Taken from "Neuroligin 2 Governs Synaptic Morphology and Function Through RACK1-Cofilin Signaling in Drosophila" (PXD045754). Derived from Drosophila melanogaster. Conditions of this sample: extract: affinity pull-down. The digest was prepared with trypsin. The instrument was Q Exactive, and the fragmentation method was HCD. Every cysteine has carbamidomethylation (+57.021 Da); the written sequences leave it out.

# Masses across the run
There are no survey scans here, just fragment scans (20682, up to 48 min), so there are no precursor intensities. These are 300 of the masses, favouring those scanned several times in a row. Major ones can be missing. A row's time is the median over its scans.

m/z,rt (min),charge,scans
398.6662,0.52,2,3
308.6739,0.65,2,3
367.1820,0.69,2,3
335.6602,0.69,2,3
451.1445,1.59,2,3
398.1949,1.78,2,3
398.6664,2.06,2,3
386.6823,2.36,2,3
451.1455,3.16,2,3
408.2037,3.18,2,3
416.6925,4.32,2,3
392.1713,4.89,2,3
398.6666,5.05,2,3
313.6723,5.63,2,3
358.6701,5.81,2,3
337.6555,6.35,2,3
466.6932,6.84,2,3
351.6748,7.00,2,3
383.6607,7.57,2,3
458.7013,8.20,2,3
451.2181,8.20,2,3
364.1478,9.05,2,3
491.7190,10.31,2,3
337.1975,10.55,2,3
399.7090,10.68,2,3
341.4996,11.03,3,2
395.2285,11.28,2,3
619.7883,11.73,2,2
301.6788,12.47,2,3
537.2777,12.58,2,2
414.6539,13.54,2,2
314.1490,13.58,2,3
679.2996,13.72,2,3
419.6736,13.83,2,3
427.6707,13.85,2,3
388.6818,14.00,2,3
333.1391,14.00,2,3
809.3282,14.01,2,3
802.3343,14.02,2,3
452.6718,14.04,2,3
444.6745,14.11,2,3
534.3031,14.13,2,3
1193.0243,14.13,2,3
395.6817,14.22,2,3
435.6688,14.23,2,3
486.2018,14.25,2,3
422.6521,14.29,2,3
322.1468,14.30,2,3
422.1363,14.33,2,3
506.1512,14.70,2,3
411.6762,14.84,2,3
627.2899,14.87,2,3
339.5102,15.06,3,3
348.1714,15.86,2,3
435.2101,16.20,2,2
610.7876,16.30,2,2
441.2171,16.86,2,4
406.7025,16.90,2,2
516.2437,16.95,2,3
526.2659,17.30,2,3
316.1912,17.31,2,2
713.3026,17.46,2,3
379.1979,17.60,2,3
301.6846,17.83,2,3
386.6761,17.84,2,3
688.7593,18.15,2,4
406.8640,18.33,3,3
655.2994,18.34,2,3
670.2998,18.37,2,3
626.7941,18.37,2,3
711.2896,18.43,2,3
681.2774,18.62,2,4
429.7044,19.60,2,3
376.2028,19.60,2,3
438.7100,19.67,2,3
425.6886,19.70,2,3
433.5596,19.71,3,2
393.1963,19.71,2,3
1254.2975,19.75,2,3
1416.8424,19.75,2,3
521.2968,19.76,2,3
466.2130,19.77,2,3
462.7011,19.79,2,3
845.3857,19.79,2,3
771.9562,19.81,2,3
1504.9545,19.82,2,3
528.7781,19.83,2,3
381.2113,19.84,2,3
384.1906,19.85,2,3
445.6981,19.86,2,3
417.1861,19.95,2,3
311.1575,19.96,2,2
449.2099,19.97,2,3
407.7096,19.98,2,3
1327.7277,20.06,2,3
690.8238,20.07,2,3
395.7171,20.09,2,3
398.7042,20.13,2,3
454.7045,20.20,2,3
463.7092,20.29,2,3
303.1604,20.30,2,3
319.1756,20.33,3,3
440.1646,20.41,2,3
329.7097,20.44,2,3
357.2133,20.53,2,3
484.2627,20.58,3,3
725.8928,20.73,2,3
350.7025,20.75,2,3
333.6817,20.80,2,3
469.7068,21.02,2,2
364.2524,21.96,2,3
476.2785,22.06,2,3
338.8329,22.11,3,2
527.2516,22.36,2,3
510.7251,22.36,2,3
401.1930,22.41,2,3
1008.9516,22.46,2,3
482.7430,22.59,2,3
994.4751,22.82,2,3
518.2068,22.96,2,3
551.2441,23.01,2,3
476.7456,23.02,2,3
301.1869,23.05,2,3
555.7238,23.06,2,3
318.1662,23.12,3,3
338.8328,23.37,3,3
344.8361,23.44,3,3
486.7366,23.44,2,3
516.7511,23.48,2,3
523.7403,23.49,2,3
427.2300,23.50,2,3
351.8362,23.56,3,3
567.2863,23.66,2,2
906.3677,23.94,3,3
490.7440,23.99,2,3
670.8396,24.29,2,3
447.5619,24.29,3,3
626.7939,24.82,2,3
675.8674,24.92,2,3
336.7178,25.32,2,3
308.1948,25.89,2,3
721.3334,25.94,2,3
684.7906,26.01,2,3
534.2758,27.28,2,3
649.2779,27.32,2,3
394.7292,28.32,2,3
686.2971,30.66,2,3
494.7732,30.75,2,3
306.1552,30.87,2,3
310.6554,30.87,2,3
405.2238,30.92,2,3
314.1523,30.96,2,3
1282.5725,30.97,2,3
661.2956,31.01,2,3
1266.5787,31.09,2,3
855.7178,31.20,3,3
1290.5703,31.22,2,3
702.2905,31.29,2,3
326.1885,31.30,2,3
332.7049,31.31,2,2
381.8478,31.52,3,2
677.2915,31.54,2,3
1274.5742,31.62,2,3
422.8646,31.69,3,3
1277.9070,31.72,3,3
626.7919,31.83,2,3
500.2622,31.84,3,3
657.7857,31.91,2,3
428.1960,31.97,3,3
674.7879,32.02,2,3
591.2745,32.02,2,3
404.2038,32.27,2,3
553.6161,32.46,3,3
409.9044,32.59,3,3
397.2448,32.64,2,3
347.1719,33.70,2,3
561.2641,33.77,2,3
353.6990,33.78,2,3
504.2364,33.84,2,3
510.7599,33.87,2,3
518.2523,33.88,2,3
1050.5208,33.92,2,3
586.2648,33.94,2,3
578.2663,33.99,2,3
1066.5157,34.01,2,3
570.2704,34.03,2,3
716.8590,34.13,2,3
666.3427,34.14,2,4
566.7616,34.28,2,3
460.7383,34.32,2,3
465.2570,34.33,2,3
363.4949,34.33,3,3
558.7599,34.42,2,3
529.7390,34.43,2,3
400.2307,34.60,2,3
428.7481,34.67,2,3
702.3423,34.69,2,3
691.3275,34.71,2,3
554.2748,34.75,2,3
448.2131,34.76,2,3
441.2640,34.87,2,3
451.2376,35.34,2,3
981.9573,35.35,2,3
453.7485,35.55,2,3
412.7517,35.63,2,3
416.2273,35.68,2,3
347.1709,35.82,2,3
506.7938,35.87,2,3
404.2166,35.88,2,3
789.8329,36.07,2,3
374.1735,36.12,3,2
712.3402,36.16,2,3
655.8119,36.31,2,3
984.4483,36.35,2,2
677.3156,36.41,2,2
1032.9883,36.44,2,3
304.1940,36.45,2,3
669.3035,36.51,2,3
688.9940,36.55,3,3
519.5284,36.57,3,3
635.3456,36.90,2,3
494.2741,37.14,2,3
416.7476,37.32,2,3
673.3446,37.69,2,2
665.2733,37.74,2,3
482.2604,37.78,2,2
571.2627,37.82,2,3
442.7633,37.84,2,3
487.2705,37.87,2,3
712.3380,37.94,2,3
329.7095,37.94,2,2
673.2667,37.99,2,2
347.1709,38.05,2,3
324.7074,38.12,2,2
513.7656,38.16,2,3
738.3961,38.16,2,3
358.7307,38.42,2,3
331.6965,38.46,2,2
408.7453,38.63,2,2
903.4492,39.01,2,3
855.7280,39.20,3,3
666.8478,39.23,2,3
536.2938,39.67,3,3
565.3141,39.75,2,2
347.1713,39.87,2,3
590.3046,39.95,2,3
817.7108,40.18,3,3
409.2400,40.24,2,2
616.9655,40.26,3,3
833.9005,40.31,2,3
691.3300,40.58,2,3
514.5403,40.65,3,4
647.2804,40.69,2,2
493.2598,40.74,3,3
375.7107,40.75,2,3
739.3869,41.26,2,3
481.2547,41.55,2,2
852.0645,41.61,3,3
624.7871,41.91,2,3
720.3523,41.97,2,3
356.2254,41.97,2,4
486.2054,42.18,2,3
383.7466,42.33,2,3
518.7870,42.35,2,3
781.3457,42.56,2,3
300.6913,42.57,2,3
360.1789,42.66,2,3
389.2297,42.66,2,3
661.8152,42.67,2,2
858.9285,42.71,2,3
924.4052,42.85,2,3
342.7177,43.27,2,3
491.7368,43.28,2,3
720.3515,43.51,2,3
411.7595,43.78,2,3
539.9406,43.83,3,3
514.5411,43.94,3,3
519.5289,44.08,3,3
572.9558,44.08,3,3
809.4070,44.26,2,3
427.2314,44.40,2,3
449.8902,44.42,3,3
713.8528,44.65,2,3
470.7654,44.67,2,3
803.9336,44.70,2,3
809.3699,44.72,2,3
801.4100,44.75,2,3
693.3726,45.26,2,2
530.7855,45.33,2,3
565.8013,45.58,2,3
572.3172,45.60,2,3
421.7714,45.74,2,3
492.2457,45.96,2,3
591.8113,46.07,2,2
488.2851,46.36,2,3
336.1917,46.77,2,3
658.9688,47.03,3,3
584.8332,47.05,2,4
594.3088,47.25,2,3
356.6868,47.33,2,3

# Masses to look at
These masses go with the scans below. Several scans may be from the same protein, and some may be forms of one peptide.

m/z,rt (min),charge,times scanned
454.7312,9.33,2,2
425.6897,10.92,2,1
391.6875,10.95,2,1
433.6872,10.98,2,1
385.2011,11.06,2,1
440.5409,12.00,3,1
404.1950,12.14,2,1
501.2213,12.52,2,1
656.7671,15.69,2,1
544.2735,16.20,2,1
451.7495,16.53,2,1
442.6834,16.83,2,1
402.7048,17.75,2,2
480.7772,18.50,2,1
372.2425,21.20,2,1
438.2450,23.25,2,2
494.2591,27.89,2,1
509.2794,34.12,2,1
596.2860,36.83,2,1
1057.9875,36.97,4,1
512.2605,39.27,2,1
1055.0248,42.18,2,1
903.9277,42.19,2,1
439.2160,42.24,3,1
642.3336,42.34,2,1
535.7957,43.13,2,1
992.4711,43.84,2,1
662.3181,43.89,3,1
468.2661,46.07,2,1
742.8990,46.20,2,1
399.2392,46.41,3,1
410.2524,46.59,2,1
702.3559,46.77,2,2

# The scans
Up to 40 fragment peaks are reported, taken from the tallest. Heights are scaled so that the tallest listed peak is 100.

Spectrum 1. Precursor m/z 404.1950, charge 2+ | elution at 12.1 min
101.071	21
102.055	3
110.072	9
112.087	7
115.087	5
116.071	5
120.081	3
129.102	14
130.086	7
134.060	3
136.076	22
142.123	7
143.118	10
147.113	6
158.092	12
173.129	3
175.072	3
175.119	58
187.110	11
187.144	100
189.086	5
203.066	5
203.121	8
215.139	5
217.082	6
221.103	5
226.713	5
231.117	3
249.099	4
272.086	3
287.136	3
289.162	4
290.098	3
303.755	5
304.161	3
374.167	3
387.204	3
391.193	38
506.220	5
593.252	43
Rank 1: TLSDSER
Estimated confidence: confident, 99%
Assignments: 102.055 -> imm(E) | 112.087 -> imm(R-NH3) | 158.092 -> y1-NH3 | 175.072 -> internal-SD-CO | 175.119 -> y1 | 187.144 -> a2 | 189.086 -> internal-SE-CO | 203.066 -> internal-SD | 215.139 -> b2 | 217.082 -> internal-SE | 272.086 -> internal-SDS-H2O | 287.136 -> y2-NH3 | 290.098 -> internal-SDS | 304.161 -> y2 | 374.167 -> y3-NH3 | 391.193 -> y3 | 506.220 -> y4 | 593.252 -> y5

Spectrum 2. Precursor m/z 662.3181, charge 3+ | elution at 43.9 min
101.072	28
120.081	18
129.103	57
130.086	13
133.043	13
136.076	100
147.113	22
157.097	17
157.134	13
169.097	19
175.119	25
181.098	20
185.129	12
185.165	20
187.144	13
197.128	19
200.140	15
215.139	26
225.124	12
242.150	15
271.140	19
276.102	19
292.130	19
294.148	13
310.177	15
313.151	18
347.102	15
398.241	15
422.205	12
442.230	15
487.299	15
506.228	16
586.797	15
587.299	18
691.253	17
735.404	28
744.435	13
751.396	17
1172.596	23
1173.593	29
Rank 1: LCADACPAVYQPTGGIYK via the M+1 peak
Estimated confidence: possible, 55%
Assignments: 101.072 -> imm(Q) | 129.103 -> y1-H2O | 130.086 -> y1-NH3 | 133.043 -> imm(C(cam)) | 136.076 -> imm(Y) | 147.113 -> y1 | 310.177 -> y2 | 313.151 -> internal-PTGG | 347.102 -> internal-CAD | 691.253 -> b6 | 735.404 -> y7

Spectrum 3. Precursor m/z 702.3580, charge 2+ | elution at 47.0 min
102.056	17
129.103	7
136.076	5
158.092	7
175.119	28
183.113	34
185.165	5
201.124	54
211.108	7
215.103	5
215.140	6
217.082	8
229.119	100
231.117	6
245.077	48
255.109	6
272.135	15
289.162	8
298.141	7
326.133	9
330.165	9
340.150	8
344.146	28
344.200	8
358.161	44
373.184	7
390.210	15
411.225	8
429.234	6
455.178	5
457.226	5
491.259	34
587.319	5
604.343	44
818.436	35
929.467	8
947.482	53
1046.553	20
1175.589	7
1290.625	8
Rank 1: LDEVEDVLTTNR
Estimated confidence: confident, 99%
Assignments: 102.056 -> imm(E) | 158.092 -> y1-NH3 | 175.119 -> y1 | 201.124 -> a2 | 211.108 -> b2-H2O | 215.103 -> internal-DV | 215.140 -> internal-LT | 217.082 -> internal-DE-CO | 229.119 -> b2 | 245.077 -> internal-DE | 272.135 -> y2-NH3 | 289.162 -> y2 | 326.133 -> internal-DEV-H2O | 330.165 -> a3 | 340.150 -> b3-H2O | 344.146 -> internal-DEV | 358.161 -> b3 | 373.184 -> y3-NH3 | 390.210 -> y3 | 429.234 -> a4 | 457.226 -> b4 | 491.259 -> y4 | 587.319 -> y5-NH3 | 604.343 -> y5 | 818.436 -> y7 | 929.467 -> y8-H2O | 947.482 -> y8 | 1046.553 -> y9 | 1175.589 -> y10 | 1290.625 -> y11

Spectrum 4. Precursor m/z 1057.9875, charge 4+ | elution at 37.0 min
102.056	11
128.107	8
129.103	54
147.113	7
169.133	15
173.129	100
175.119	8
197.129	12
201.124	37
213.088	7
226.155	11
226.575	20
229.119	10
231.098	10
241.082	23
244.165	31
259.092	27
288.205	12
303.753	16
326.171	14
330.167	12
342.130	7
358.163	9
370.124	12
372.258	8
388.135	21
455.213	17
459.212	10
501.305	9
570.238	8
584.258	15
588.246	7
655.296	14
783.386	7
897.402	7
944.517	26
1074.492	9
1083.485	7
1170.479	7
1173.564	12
Rank 1: TVEEEVPVEEEAKPEKSEDDVEDEDAKVEEAEDEKPK
Estimated confidence: probable, 90%
Assignments: 102.056 -> imm(E) | 129.103 -> y1-H2O | 147.113 -> y1 | 173.129 -> a2 | 201.124 -> b2 | 226.155 -> y2-H2O | 244.165 -> y2 | 326.171 -> internal-EVP | 330.167 -> b3 | 358.163 -> internal-VEE | 370.124 -> internal-EEE-H2O | 372.258 -> y3 | 388.135 -> internal-EEE | 455.213 -> internal-EEVP | 459.212 -> b4 | 501.305 -> y4 | 570.238 -> b5-H2O | 584.258 -> internal-PVEEE | 588.246 -> b5 | 655.296 -> internal-PVEEEA | 1074.492 -> y9 | 1173.564 -> y10

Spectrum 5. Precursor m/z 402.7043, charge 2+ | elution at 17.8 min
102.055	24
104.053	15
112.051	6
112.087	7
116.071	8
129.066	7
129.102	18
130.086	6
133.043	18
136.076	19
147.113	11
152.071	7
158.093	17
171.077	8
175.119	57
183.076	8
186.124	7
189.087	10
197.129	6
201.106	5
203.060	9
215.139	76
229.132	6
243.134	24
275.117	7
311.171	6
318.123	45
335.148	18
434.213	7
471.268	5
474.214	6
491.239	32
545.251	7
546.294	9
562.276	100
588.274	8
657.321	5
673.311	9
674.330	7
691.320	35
Rank 1: LEAGVCR
Estimated confidence: confident, 99%
Assignments: 102.055 -> imm(E) | 112.087 -> imm(R-NH3) | 129.066 -> internal-AG | 133.043 -> imm(C(cam)) | 158.093 -> y1-NH3 | 175.119 -> y1 | 215.139 -> a2 | 243.134 -> b2 | 318.123 -> y2-NH3 | 335.148 -> y2 | 434.213 -> y3 | 474.214 -> y4-NH3 | 491.239 -> y4 | 545.251 -> y5-NH3 | 562.276 -> y5 | 673.311 -> y6-H2O | 691.320 -> y6

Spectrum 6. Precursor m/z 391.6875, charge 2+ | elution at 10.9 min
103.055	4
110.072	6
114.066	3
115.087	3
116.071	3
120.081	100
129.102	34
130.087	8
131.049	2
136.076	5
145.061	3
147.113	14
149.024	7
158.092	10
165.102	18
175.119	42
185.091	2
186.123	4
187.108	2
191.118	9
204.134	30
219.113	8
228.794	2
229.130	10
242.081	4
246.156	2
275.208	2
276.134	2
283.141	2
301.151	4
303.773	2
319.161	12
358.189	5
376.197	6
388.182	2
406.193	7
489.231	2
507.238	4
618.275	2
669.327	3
Rank 1: FQTSN[Deamidated]GK
Estimated confidence: confident, 99%
Assignments: 120.081 -> imm(F) | 129.102 -> y1-H2O | 130.087 -> y1-NH3 | 147.113 -> y1 | 186.123 -> y2-H2O | 187.108 -> y2-NH3 | 204.134 -> y2 | 276.134 -> b2 | 301.151 -> y3-H2O | 319.161 -> y3 | 388.182 -> y4-H2O | 406.193 -> y4 | 489.231 -> y5-H2O | 507.238 -> y5 | 618.275 -> y6-NH3

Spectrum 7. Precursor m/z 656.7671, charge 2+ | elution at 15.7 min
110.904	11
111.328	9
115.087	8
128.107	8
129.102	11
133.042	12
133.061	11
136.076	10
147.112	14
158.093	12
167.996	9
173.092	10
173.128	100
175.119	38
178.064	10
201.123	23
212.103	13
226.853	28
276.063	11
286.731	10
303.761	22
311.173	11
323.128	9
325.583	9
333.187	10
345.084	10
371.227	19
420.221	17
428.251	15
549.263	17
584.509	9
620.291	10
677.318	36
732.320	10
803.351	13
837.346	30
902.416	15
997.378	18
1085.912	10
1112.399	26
Rank 1: SIDCCGAESSAR
Estimated confidence: confident, 99%
Assignments: 133.042 -> imm(C(cam)) | 158.093 -> y1-NH3 | 173.128 -> a2 | 175.119 -> y1 | 201.123 -> b2 | 276.063 -> internal-DC | 333.187 -> y3 | 420.221 -> y4 | 549.263 -> y5 | 620.291 -> y6 | 677.318 -> y7 | 837.346 -> y8 | 997.378 -> y9 | 1112.399 -> y10

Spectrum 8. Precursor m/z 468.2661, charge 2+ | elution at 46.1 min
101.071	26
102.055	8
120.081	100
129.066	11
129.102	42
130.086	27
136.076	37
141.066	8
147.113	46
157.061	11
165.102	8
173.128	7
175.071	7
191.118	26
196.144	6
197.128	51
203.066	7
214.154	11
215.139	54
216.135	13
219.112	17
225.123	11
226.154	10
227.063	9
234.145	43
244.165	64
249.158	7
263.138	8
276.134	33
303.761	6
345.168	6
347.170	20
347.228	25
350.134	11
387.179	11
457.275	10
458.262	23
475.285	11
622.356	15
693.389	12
Rank 1: ELAFQISK
Estimated confidence: probable, 90%
Assignments: 101.071 -> imm(Q) | 102.055 -> a1 | 120.081 -> imm(F) | 129.102 -> y1-H2O | 130.086 -> y1-NH3 | 147.113 -> y1 | 191.118 -> internal-AF-CO | 215.139 -> a2 | 216.135 -> y2-H2O | 219.112 -> internal-AF | 225.123 -> b2-H2O | 234.145 -> y2 | 276.134 -> internal-FQ | 347.170 -> internal-AFQ | 347.228 -> y3 | 457.275 -> y4-H2O | 458.262 -> y4-NH3 | 475.285 -> y4 | 622.356 -> y5 | 693.389 -> y6

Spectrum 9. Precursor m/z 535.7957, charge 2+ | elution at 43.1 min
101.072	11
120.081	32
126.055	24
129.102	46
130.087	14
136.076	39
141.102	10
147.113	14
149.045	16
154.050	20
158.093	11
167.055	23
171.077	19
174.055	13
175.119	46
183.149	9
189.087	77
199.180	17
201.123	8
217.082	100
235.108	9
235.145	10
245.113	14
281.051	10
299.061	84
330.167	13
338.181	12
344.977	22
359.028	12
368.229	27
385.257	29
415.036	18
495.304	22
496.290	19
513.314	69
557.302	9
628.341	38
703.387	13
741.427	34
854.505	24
Rank 1: SELLDQPLR
Estimated confidence: confident, 99%
Assignments: 101.072 -> imm(Q) | 158.093 -> y1-NH3 | 175.119 -> y1 | 189.087 -> a2 | 217.082 -> b2 | 330.167 -> b3 | 368.229 -> y3-NH3 | 385.257 -> y3 | 495.304 -> y4-H2O | 496.290 -> y4-NH3 | 513.314 -> y4 | 628.341 -> y5 | 741.427 -> y6 | 854.505 -> y7

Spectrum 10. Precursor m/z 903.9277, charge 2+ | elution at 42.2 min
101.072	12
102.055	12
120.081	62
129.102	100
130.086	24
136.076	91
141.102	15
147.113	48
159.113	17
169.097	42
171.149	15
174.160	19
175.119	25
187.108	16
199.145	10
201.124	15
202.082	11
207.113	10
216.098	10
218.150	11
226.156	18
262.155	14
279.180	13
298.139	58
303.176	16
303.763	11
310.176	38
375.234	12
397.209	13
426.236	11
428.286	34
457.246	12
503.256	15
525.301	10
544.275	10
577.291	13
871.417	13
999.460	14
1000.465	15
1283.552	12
Rank 1: KPAEVTEDEYTSFYK
Estimated confidence: confident, 99%
Assignments: 102.055 -> imm(E) | 120.081 -> imm(F) | 129.102 -> y1-H2O | 130.086 -> y1-NH3 | 136.076 -> imm(Y) | 147.113 -> y1 | 226.156 -> b2 | 279.180 -> b3-H2O | 298.139 -> internal-PAE | 310.176 -> y2 | 397.209 -> internal-PAEV | 426.236 -> b4 | 457.246 -> y3 | 525.301 -> b5 | 544.275 -> y4 | 999.460 -> b9 | 1000.465 -> b9 M+1

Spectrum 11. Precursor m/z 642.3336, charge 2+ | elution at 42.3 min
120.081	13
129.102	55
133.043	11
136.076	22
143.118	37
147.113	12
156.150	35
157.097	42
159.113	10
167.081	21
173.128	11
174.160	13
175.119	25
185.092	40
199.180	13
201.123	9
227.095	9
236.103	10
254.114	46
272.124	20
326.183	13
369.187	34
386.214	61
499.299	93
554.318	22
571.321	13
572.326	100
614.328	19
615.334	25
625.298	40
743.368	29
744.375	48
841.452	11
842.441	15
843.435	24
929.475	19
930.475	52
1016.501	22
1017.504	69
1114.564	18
Rank 1: GLPSSVEDLPGGR
Estimated confidence: confident, 99%
Assignments: 143.118 -> a2 | 175.119 -> y1 | 254.114 -> internal-PSS-H2O | 272.124 -> internal-PSS | 369.187 -> y4-NH3 | 386.214 -> y4 | 499.299 -> y5 | 614.328 -> y6 | 743.368 -> y7 | 842.441 -> y8 | 929.475 -> y9 | 1016.501 -> y10

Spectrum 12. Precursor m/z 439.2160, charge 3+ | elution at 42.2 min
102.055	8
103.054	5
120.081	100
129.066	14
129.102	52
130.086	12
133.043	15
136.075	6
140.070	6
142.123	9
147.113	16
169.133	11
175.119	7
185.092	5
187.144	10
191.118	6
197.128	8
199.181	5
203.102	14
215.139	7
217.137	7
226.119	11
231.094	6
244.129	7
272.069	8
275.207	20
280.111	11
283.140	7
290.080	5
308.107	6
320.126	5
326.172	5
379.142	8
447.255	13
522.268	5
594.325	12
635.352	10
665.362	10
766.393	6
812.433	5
Rank 1: LTECFAFGDKK
Estimated confidence: confident, 99%
Assignments: 102.055 -> imm(E) | 120.081 -> imm(F) | 129.102 -> y1-H2O | 130.086 -> y1-NH3 | 133.043 -> imm(C(cam)) | 147.113 -> y1 | 187.144 -> a2 | 197.128 -> b2-H2O | 215.139 -> b2 | 244.129 -> internal-DK | 272.069 -> internal-EC-H2O | 275.207 -> y2 | 280.111 -> internal-CF-CO | 290.080 -> internal-EC | 308.107 -> internal-CF | 320.126 -> internal-FGD | 326.172 -> b3-H2O | 379.142 -> internal-CFA | 447.255 -> y4 | 594.325 -> y5 | 665.362 -> y6 | 812.433 -> y7

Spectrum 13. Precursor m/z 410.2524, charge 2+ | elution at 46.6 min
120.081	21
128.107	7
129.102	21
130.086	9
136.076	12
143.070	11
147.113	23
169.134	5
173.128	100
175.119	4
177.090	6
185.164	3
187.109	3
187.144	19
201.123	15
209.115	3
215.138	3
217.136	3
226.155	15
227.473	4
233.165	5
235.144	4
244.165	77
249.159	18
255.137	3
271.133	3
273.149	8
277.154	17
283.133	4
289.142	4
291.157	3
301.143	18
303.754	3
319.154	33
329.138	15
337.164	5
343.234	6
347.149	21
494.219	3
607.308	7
Rank 1: SLLYVPK
Estimated confidence: probable, 90%
Assignments: 129.102 -> y1-H2O | 130.086 -> y1-NH3 | 136.076 -> imm(Y) | 147.113 -> y1 | 173.128 -> a2 | 201.123 -> b2 | 226.155 -> y2-H2O | 244.165 -> y2 | 249.159 -> internal-LY-CO | 277.154 -> internal-LY | 343.234 -> y3

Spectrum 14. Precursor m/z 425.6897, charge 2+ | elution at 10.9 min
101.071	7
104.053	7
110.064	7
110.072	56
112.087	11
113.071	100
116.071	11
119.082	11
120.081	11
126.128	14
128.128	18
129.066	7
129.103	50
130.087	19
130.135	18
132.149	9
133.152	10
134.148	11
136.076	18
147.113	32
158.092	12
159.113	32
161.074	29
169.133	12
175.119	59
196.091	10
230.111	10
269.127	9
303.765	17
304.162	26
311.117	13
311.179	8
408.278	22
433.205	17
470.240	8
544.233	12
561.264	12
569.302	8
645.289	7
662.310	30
Rank 1: GMTQEER
Estimated confidence: confident, 98%
Assignments: 101.071 -> imm(Q) | 104.053 -> imm(M) | 112.087 -> imm(R-NH3) | 158.092 -> y1-NH3 | 161.074 -> a2 | 175.119 -> y1 | 304.162 -> y2 | 433.205 -> y3 | 544.233 -> y4-NH3 | 561.264 -> y4 | 645.289 -> y5-NH3 | 662.310 -> y5

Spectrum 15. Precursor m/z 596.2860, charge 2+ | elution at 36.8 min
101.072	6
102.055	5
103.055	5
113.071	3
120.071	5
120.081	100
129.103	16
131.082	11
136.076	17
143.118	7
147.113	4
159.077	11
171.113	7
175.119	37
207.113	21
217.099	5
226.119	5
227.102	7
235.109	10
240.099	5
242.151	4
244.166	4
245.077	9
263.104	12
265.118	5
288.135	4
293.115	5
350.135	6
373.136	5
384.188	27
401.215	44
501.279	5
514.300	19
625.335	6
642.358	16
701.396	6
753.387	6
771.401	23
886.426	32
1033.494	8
Rank 1: ASFDEQLPER
Estimated confidence: confident, 99%
Assignments: 101.072 -> imm(Q) | 102.055 -> imm(E) | 120.081 -> imm(F) | 131.082 -> a2 | 159.077 -> b2 | 175.119 -> y1 | 207.113 -> internal-SF-CO | 217.099 -> internal-SF-H2O | 227.102 -> internal-PE | 235.109 -> internal-SF | 242.151 -> internal-QL | 245.077 -> internal-DE | 263.104 -> internal-FD | 288.135 -> b3-H2O | 350.135 -> internal-SFD | 373.136 -> internal-DEQ | 384.188 -> y3-NH3 | 401.215 -> y3 | 514.300 -> y4 | 625.335 -> y5-NH3 | 642.358 -> y5 | 753.387 -> y6-H2O | 771.401 -> y6 | 886.426 -> y7 | 1033.494 -> y8

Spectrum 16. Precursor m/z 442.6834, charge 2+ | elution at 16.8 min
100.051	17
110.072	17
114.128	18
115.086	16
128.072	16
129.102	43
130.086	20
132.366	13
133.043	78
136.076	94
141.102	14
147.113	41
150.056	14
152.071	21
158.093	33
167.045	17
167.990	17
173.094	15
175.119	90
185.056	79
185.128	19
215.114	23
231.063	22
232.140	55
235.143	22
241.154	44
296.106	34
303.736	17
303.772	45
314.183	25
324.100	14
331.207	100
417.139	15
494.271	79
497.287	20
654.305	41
Rank 1: DDCYVGR
Estimated confidence: confident, 99%
Assignments: 133.043 -> imm(C(cam)) | 136.076 -> imm(Y) | 158.093 -> y1-NH3 | 175.119 -> y1 | 215.114 -> y2-NH3 | 231.063 -> b2 | 232.140 -> y2 | 296.106 -> internal-CY-CO | 314.183 -> y3-NH3 | 324.100 -> internal-CY | 331.207 -> y3 | 494.271 -> y4 | 654.305 -> y5

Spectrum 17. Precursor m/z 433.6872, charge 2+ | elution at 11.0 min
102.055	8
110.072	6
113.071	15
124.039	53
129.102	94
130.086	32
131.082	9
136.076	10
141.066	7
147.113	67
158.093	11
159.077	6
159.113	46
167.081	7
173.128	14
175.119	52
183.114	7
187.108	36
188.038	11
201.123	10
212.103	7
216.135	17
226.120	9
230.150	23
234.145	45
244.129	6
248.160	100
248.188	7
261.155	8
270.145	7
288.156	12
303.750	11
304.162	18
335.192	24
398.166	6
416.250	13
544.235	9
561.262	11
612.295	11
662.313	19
Compared with scan 14, the neutral mass is about 16.00 Da heavier. Shared peaks include scan 14's y1, y2, y4 and y5.
Rank 1: GM[Oxidation]TQEER
Estimated confidence: probable, 90%
Assignments: 102.055 -> imm(E) | 141.066 -> b2-CH4SO | 158.093 -> y1-NH3 | 175.119 -> y1 | 304.162 -> y2 | 544.235 -> y4-NH3 | 561.262 -> y4 | 662.313 -> y5

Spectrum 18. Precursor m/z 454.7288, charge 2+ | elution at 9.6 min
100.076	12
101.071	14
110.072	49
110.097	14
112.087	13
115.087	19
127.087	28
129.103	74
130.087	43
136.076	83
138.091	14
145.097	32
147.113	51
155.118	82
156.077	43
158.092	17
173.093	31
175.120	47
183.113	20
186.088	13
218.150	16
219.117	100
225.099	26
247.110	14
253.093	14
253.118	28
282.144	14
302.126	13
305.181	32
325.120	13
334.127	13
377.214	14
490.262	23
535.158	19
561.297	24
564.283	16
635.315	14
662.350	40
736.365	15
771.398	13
Rank 1: ATTAADTTR via the M+1 peak
Estimated confidence: unlikely, 30%
Alternatives: ATNEM[Oxidation]KAK [unlikely, 15%]; GISSGETTR via the M+1 peak [unlikely, 10%]
Assignments (first sequence): 112.087 -> imm(R-NH3) | 145.097 -> a2 | 158.092 -> y1-NH3 | 173.093 -> b2 | 175.120 -> y1 | 282.144 -> y5++ | 377.214 -> y3

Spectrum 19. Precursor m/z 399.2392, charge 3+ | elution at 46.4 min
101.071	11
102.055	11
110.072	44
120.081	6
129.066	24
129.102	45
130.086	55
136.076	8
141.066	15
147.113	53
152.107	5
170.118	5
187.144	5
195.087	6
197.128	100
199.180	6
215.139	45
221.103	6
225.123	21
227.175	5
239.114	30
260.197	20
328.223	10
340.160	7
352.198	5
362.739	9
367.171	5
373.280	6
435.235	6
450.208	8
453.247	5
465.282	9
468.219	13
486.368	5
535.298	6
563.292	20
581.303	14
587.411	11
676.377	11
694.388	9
Rank 1: ELGATHTLLLK
Estimated confidence: confident, 99%
Assignments: 101.071 -> internal-GA-CO | 102.055 -> a1 | 110.072 -> imm(H) | 129.066 -> internal-GA | 129.102 -> y1-H2O | 130.086 -> y1-NH3 | 147.113 -> y1 | 187.144 -> y3++ | 199.180 -> internal-LL-CO | 215.139 -> a2 | 221.103 -> internal-TH-H2O | 225.123 -> b2-H2O | 227.175 -> internal-LL | 239.114 -> internal-TH | 260.197 -> y2 | 328.223 -> internal-TLL | 340.160 -> internal-THT | 352.198 -> internal-HTL | 362.739 -> y6++ | 367.171 -> internal-GATH | 373.280 -> y3 | 453.247 -> internal-THTL | 465.282 -> internal-HTLL | 486.368 -> y4 | 587.411 -> y5

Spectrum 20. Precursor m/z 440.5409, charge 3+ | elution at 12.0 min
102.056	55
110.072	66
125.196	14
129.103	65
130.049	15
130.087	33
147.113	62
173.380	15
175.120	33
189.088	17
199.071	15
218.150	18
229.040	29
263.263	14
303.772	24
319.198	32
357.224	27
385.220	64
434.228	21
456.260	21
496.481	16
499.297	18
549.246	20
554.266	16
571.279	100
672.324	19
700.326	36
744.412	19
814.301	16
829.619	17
Rank 1: RVEADEADDTAK
Estimated confidence: confident, 99%
Assignments: 102.056 -> imm(E) | 129.103 -> y1-H2O | 130.087 -> y1-NH3 | 147.113 -> y1 | 218.150 -> y2 | 319.198 -> y3 | 357.224 -> a3 | 385.220 -> b3 | 434.228 -> y4 | 456.260 -> b4 | 549.246 -> y5 | 571.279 -> b5 | 700.326 -> b6

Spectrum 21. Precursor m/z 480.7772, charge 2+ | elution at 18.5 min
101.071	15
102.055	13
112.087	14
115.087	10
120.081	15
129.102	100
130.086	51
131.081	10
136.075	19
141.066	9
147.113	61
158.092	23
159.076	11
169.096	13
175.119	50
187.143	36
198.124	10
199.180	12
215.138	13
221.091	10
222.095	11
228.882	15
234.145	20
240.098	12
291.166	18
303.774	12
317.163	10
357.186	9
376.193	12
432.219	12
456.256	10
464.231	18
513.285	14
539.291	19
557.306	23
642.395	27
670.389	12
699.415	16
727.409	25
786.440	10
Rank 1: RAEVTLGSK
Estimated confidence: confident, 99%
Assignments: 102.055 -> imm(E) | 112.087 -> imm(R-NH3) | 129.102 -> y1-H2O | 130.086 -> y1-NH3 | 147.113 -> y1 | 234.145 -> y2 | 291.166 -> y3 | 357.186 -> b3 | 456.256 -> b4 | 539.291 -> b5-H2O | 557.306 -> b5 | 642.395 -> a6 | 670.389 -> b6 | 699.415 -> a7 | 727.409 -> b7 | 786.440 -> y8-H2O

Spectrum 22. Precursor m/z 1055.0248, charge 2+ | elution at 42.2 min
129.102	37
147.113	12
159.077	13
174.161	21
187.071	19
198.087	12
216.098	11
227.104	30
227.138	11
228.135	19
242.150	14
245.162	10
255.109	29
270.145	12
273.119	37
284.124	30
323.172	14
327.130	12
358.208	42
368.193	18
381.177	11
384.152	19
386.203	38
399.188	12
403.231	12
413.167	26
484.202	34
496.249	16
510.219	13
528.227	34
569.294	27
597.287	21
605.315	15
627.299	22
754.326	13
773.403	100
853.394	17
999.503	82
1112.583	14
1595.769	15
Rank 1: SAGGLQPGEEALPEPATEEVK
Estimated confidence: confident, 99%
Assignments: 129.102 -> y1-H2O | 147.113 -> y1 | 159.077 -> b2 | 187.071 -> internal-GE | 198.087 -> b3-H2O | 216.098 -> b3 | 227.104 -> internal-PE | 228.135 -> internal-GGL | 242.150 -> internal-LQ | 255.109 -> b4-H2O | 270.145 -> internal-PAT | 273.119 -> b4 | 284.124 -> internal-PGE | 358.208 -> a5 | 368.193 -> b5-H2O | 386.203 -> b5 | 399.188 -> internal-EPAT | 413.167 -> internal-PGEE | 484.202 -> internal-PGEEA | 496.249 -> b6-H2O | 528.227 -> internal-PATEE | 597.287 -> internal-PGEEAL | 605.315 -> y5 | 627.299 -> internal-PATEEV | 773.403 -> y7 | 999.503 -> y9 | 1112.583 -> y10 | 1595.769 -> y15

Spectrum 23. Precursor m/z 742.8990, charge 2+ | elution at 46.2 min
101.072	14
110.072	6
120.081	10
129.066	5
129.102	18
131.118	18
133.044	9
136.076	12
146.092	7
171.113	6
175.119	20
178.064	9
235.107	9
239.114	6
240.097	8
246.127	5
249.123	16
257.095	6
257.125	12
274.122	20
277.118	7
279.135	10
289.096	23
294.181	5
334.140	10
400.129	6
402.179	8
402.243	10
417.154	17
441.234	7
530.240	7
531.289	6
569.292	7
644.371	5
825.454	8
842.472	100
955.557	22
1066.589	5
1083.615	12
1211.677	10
Rank 1: ICQQLPTLEQVR
Estimated confidence: confident, 99%
Assignments: 101.072 -> imm(Q) | 133.044 -> imm(C(cam)) | 175.119 -> y1 | 246.127 -> a2 | 257.125 -> internal-QQ | 274.122 -> b2 | 289.096 -> internal-CQ | 402.179 -> b3 | 402.243 -> y3 | 417.154 -> internal-CQQ | 441.234 -> internal-PTLE | 530.240 -> b4 | 531.289 -> y4 | 569.292 -> internal-PTLEQ | 644.371 -> y5 | 825.454 -> y7-NH3 | 842.472 -> y7 | 955.557 -> y8 | 1066.589 -> y9-NH3 | 1083.615 -> y9 | 1211.677 -> y10

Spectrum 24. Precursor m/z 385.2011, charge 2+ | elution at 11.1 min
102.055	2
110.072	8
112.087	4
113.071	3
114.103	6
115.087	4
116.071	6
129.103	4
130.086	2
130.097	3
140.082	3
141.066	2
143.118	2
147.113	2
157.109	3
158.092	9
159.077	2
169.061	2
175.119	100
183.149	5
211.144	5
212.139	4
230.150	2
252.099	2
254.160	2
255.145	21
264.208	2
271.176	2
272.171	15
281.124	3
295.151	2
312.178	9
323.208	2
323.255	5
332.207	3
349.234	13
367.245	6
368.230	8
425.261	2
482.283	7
Rank 1: EGTGLHR
Estimated confidence: probable, 95%
Assignments: 102.055 -> a1 | 110.072 -> imm(H) | 112.087 -> imm(R-NH3) | 157.109 -> y1-H2O | 158.092 -> y1-NH3 | 159.077 -> a2 | 169.061 -> b2-H2O | 175.119 -> y1 | 295.151 -> y2-NH3 | 312.178 -> y2 | 425.261 -> y3 | 482.283 -> y4

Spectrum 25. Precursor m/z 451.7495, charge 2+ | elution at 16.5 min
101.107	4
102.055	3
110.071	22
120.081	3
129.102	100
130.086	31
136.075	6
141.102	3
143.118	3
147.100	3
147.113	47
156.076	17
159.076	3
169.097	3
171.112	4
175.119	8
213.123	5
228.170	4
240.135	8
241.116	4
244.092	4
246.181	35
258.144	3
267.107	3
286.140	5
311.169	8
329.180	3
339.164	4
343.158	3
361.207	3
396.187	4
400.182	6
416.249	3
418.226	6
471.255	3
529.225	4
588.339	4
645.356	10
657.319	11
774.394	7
Rank 1: KEGGLGDVK
Estimated confidence: confident, 99%
Assignments: 101.107 -> a1 | 102.055 -> imm(E) | 129.102 -> y1-H2O | 130.086 -> y1-NH3 | 143.118 -> internal-GL-CO | 147.113 -> y1 | 171.112 -> internal-GL | 228.170 -> y2-H2O | 240.135 -> b2-H2O | 241.116 -> b2-NH3 | 244.092 -> internal-EGG | 246.181 -> y2 | 258.144 -> b2 | 286.140 -> internal-LGD | 343.158 -> internal-GLGD | 361.207 -> y3 | 418.226 -> y4 | 588.339 -> y6 | 645.356 -> y7 | 657.319 -> b7 | 774.394 -> y8

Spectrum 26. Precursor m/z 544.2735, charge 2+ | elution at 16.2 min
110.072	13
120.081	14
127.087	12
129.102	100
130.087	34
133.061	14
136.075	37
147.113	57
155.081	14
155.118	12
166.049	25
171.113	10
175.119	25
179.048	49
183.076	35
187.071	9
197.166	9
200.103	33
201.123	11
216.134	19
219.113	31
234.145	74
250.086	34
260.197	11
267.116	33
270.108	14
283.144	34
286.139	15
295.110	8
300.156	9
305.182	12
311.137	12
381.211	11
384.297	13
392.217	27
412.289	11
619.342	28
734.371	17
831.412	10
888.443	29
Rank 1: AQGPDGGLSASK
Estimated confidence: confident, 99%
Assignments: 129.102 -> y1-H2O | 130.087 -> y1-NH3 | 147.113 -> y1 | 183.076 -> b2-NH3 | 200.103 -> b2 | 216.134 -> y2-H2O | 234.145 -> y2 | 270.108 -> internal-GPD | 305.182 -> y3 | 392.217 -> y4 | 619.342 -> y7 | 734.371 -> y8 | 888.443 -> y10

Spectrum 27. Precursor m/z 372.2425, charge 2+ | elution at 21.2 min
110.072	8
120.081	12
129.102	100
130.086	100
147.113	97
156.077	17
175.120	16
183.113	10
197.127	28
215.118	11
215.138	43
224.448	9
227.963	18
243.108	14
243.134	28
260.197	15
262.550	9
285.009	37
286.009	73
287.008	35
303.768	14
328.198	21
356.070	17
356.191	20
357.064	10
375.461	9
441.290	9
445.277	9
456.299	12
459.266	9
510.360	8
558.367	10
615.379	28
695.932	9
Rank 1: KGLGGAIK
Estimated confidence: probable, 90%
Assignments: 129.102 -> y1-H2O | 130.086 -> y1-NH3 | 147.113 -> y1 | 260.197 -> y2 | 445.277 -> y5 | 615.379 -> y7

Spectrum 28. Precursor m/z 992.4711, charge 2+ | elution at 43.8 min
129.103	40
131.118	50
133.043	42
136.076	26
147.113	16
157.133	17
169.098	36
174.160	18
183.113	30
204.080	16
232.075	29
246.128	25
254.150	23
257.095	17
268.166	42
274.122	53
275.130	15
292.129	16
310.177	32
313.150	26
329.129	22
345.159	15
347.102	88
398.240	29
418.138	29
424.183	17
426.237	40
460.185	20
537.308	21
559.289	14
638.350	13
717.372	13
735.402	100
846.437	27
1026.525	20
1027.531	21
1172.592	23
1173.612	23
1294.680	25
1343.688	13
Rank 1: LCADACPAVYQPTGGIYK
Estimated confidence: confident, 99%
Assignments: 129.103 -> y1-H2O | 133.043 -> imm(C(cam)) | 136.076 -> imm(Y) | 147.113 -> y1 | 246.128 -> a2 | 268.166 -> internal-PAV | 274.122 -> b2 | 310.177 -> y2 | 313.150 -> internal-PTGG | 329.129 -> internal-ACP | 345.159 -> b3 | 347.102 -> internal-CAD | 418.138 -> internal-CADA | 426.237 -> internal-PTGGI | 460.185 -> b4 | 537.308 -> y5 | 559.289 -> internal-PAVYQ | 638.350 -> y6 | 735.402 -> y7 | 846.437 -> y8-NH3 | 1026.525 -> y9 | 1027.531 -> y9 M+1

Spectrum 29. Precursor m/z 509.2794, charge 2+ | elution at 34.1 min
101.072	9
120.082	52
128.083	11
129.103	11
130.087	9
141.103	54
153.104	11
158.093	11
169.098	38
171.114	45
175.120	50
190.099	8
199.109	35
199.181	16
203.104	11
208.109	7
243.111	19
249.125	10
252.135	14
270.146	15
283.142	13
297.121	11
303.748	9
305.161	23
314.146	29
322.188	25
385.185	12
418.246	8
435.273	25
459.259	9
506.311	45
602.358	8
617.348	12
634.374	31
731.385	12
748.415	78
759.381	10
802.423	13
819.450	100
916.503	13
Rank 1: TPANQAIFR
Estimated confidence: confident, 99%
Assignments: 101.072 -> imm(Q) | 120.082 -> imm(F) | 141.103 -> internal-PA-CO | 158.093 -> y1-NH3 | 169.098 -> internal-PA | 171.114 -> a2 | 175.120 -> y1 | 199.109 -> b2 | 243.111 -> internal-NQ | 252.135 -> b3-H2O | 270.146 -> b3 | 283.142 -> internal-PAN | 305.161 -> y2-NH3 | 314.146 -> internal-ANQ | 322.188 -> y2 | 385.185 -> internal-ANQA | 418.246 -> y3-NH3 | 435.273 -> y3 | 506.311 -> y4 | 617.348 -> y5-NH3 | 634.374 -> y5 | 731.385 -> y6-NH3 | 748.415 -> y6 | 802.423 -> y7-NH3 | 819.450 -> y7 | 916.503 -> y8

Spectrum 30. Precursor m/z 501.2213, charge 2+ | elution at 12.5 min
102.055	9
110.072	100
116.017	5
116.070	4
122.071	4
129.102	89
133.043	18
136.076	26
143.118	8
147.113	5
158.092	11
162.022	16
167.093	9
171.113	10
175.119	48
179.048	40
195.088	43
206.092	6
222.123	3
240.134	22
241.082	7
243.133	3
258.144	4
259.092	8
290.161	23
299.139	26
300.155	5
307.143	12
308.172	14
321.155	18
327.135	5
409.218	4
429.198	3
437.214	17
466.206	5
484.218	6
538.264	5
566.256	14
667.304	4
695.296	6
Rank 1: HGLEEEKC
Estimated confidence: confident, 99%
Assignments: 102.055 -> imm(E) | 110.072 -> imm(H) | 133.043 -> imm(C(cam)) | 143.118 -> internal-GL-CO | 167.093 -> a2 | 171.113 -> internal-GL | 179.048 -> y1 | 195.088 -> b2 | 240.134 -> internal-EK-H2O | 241.082 -> internal-EE-H2O | 243.133 -> internal-LE | 258.144 -> internal-EK | 259.092 -> internal-EE | 290.161 -> b3-H2O | 300.155 -> internal-GLE | 307.143 -> y2 | 308.172 -> b3 | 409.218 -> a4 | 429.198 -> internal-GLEE | 437.214 -> b4 | 538.264 -> a5 | 566.256 -> b5 | 667.304 -> a6 | 695.296 -> b6

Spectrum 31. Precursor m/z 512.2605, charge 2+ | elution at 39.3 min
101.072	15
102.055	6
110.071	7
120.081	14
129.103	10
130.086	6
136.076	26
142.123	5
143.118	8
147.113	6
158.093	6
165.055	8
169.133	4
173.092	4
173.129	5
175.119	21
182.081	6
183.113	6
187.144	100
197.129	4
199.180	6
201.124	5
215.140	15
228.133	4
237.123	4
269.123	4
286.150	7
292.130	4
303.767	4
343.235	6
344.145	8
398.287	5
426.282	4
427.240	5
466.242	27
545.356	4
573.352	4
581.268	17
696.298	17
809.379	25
Rank 1: TLLDDYQR
Estimated confidence: confident, 99%
Assignments: 101.072 -> imm(Q) | 136.076 -> imm(Y) | 158.093 -> y1-NH3 | 175.119 -> y1 | 187.144 -> a2 | 197.129 -> b2-H2O | 215.140 -> b2 | 286.150 -> y2-NH3 | 292.130 -> internal-YQ | 344.145 -> internal-LDD | 466.242 -> y3 | 581.268 -> y4 | 696.298 -> y5 | 809.379 -> y6

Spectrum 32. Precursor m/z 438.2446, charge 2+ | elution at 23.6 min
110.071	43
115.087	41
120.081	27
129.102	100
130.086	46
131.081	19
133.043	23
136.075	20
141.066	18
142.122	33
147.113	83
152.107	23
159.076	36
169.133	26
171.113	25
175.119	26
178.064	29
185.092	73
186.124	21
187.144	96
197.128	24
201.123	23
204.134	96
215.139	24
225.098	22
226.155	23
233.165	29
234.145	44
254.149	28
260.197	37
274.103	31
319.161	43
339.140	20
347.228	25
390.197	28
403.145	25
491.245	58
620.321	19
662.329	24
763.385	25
Rank 1: LGTITADGK
Estimated confidence: confident, 99%
Assignments: 129.102 -> y1-H2O | 130.086 -> y1-NH3 | 147.113 -> y1 | 171.113 -> b2 | 186.124 -> y2-H2O | 204.134 -> y2 | 254.149 -> b3-H2O | 319.161 -> y3 | 390.197 -> y4 | 491.245 -> y5

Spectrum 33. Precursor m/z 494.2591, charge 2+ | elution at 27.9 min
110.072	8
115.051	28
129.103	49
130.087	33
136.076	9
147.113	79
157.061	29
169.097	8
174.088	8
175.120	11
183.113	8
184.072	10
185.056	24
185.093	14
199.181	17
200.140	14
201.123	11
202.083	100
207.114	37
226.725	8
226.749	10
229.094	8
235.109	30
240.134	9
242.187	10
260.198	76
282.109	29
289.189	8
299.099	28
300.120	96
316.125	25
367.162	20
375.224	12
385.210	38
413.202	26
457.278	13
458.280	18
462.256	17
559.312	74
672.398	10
Rank 1: SNNLPSDIK
Estimated confidence: confident, 99%
Assignments: 129.103 -> y1-H2O | 130.087 -> y1-NH3 | 147.113 -> y1 | 174.088 -> a2 | 184.072 -> b2-H2O | 185.056 -> b2-NH3 | 185.093 -> internal-PS | 202.083 -> b2 | 229.094 -> internal-NN | 242.187 -> y2-H2O | 260.198 -> y2 | 282.109 -> internal-PSD-H2O | 299.099 -> b3-NH3 | 300.120 -> internal-PSD | 316.125 -> b3 | 375.224 -> y3 | 385.210 -> y7-NH3++ | 413.202 -> internal-LPSD | 462.256 -> y4 | 559.312 -> y5 | 672.398 -> y6

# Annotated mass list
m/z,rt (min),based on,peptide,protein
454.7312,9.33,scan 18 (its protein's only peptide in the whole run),ATTAADTTR via the M+1 peak (only a guess),"Mal-A6, if the peptide is right (rests on one peptide)"
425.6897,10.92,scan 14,GMTQEER,Hel25E
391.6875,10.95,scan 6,FQTSN[Deamidated]GK,Gp93
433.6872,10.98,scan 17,GM[Oxidation]TQEER,Hel25E
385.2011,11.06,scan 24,EGTGLHR,Pebp1
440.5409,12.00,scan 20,RVEADEADDTAK,Gp93
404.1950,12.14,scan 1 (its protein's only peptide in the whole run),TLSDSER,LD23856p (Q7K4T8) (rests on one peptide)
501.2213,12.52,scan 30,HGLEEEKC,Tctp
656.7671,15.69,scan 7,SIDCCGAESSAR,Sord1
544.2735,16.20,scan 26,AQGPDGGLSASK,Naprt (or a close relative)
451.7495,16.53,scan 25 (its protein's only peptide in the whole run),KEGGLGDVK,Prx4 (rests on one peptide)
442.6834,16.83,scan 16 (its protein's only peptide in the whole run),DDCYVGR,mRpL1 (rests on one peptide)
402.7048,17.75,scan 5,LEAGVCR,AspRS
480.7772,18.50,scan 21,RAEVTLGSK,Sord1
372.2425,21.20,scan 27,KGLGGAIK,Sord1
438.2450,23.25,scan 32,LGTITADGK,Usp5
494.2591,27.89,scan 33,SNNLPSDIK,FeCh
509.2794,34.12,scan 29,TPANQAIFR,AspRS
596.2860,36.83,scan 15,ASFDEQLPER,Pfas
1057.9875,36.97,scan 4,TVEEEVPVEEEAKPEKSEDDVEDEDAKVEEAEDEKPK,Gp93
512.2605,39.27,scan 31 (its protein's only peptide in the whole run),TLLDDYQR,Mal-A6 (rests on one peptide)
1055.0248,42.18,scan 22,SAGGLQPGEEALPEPATEEVK,Usp5
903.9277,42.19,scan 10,KPAEVTEDEYTSFYK,Gp93
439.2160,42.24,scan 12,LTECFAFGDKK,Tctp
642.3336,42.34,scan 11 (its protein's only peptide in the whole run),GLPSSVEDLPGGR,Ass (rests on one peptide)
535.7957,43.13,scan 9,SELLDQPLR,Pfas
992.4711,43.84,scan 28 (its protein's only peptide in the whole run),LCADACPAVYQPTGGIYK,Seminal fluid protein (Q2PDQ6) (rests on one peptide)
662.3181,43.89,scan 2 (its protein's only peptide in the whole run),LCADACPAVYQPTGGIYK via the M+1 peak (uncertain),"Seminal fluid protein (Q2PDQ6), if the peptide is right (rests on one peptide)"
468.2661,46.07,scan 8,ELAFQISK,Hel25E
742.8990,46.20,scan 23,ICQQLPTLEQVR,Naprt (or a close relative)
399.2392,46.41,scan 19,ELGATHTLLLK,Sord1
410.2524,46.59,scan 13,SLLYVPK,Gp93
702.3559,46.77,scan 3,LDEVEDVLTTNR,ND-49

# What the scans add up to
- Scans 4, 6, 10, 13 and 20: 5 peptides of Heat shock protein 83 (Gp93, Q9VAY2). These scans cover residues 286-322, 346-360, 385-391, 510-516 and 697-708 of its 787 residues.
- Scans 5 and 29: 2 peptides of Aspartate--tRNA ligase, cytoplasmic (AspRS, Q7K0E6). These scans cover residues 219-234 of its 531 residues.
- Scans 7, 19, 21 and 27: 4 peptides of Sorbitol dehydrogenase (Sord1, Q960H1). These scans cover residues 163-171, 211-221, 244-255 and 337-344 of its 360 residues.
- Scans 8, 14 and 17: 2 peptides of ATP-dependent RNA helicase WM6 (Hel25E, Q27268). These scans cover residues 121-128 and 317-323 of its 424 residues.
- Scans 9 and 15: 2 peptides of Phosphoribosylformylglycinamidine synthase (Pfas, P35421). These scans cover residues 162-171 and 1020-1028 of its 1354 residues.
- Scans 12 and 30: 2 peptides of Translationally-controlled tumor protein homolog (Tctp, Q9VGS2). These scans cover residues 74-84 and 165-172 of its 172 residues.
- Scans 22 and 32: 2 peptides of Ubiquitin carboxyl-terminal hydrolase (Usp5, Q9VZU7). These scans cover residues 253-261 and 606-626 of its 827 residues.
- Scans 23 and 26: 2 peptides of Isoform 2 of Nicotinate phosphoribosyltransferase (Naprt, Q9VQX4-2). These scans cover residues 185-196 and 607-618 of its 667 residues. Each could also come from a close relative.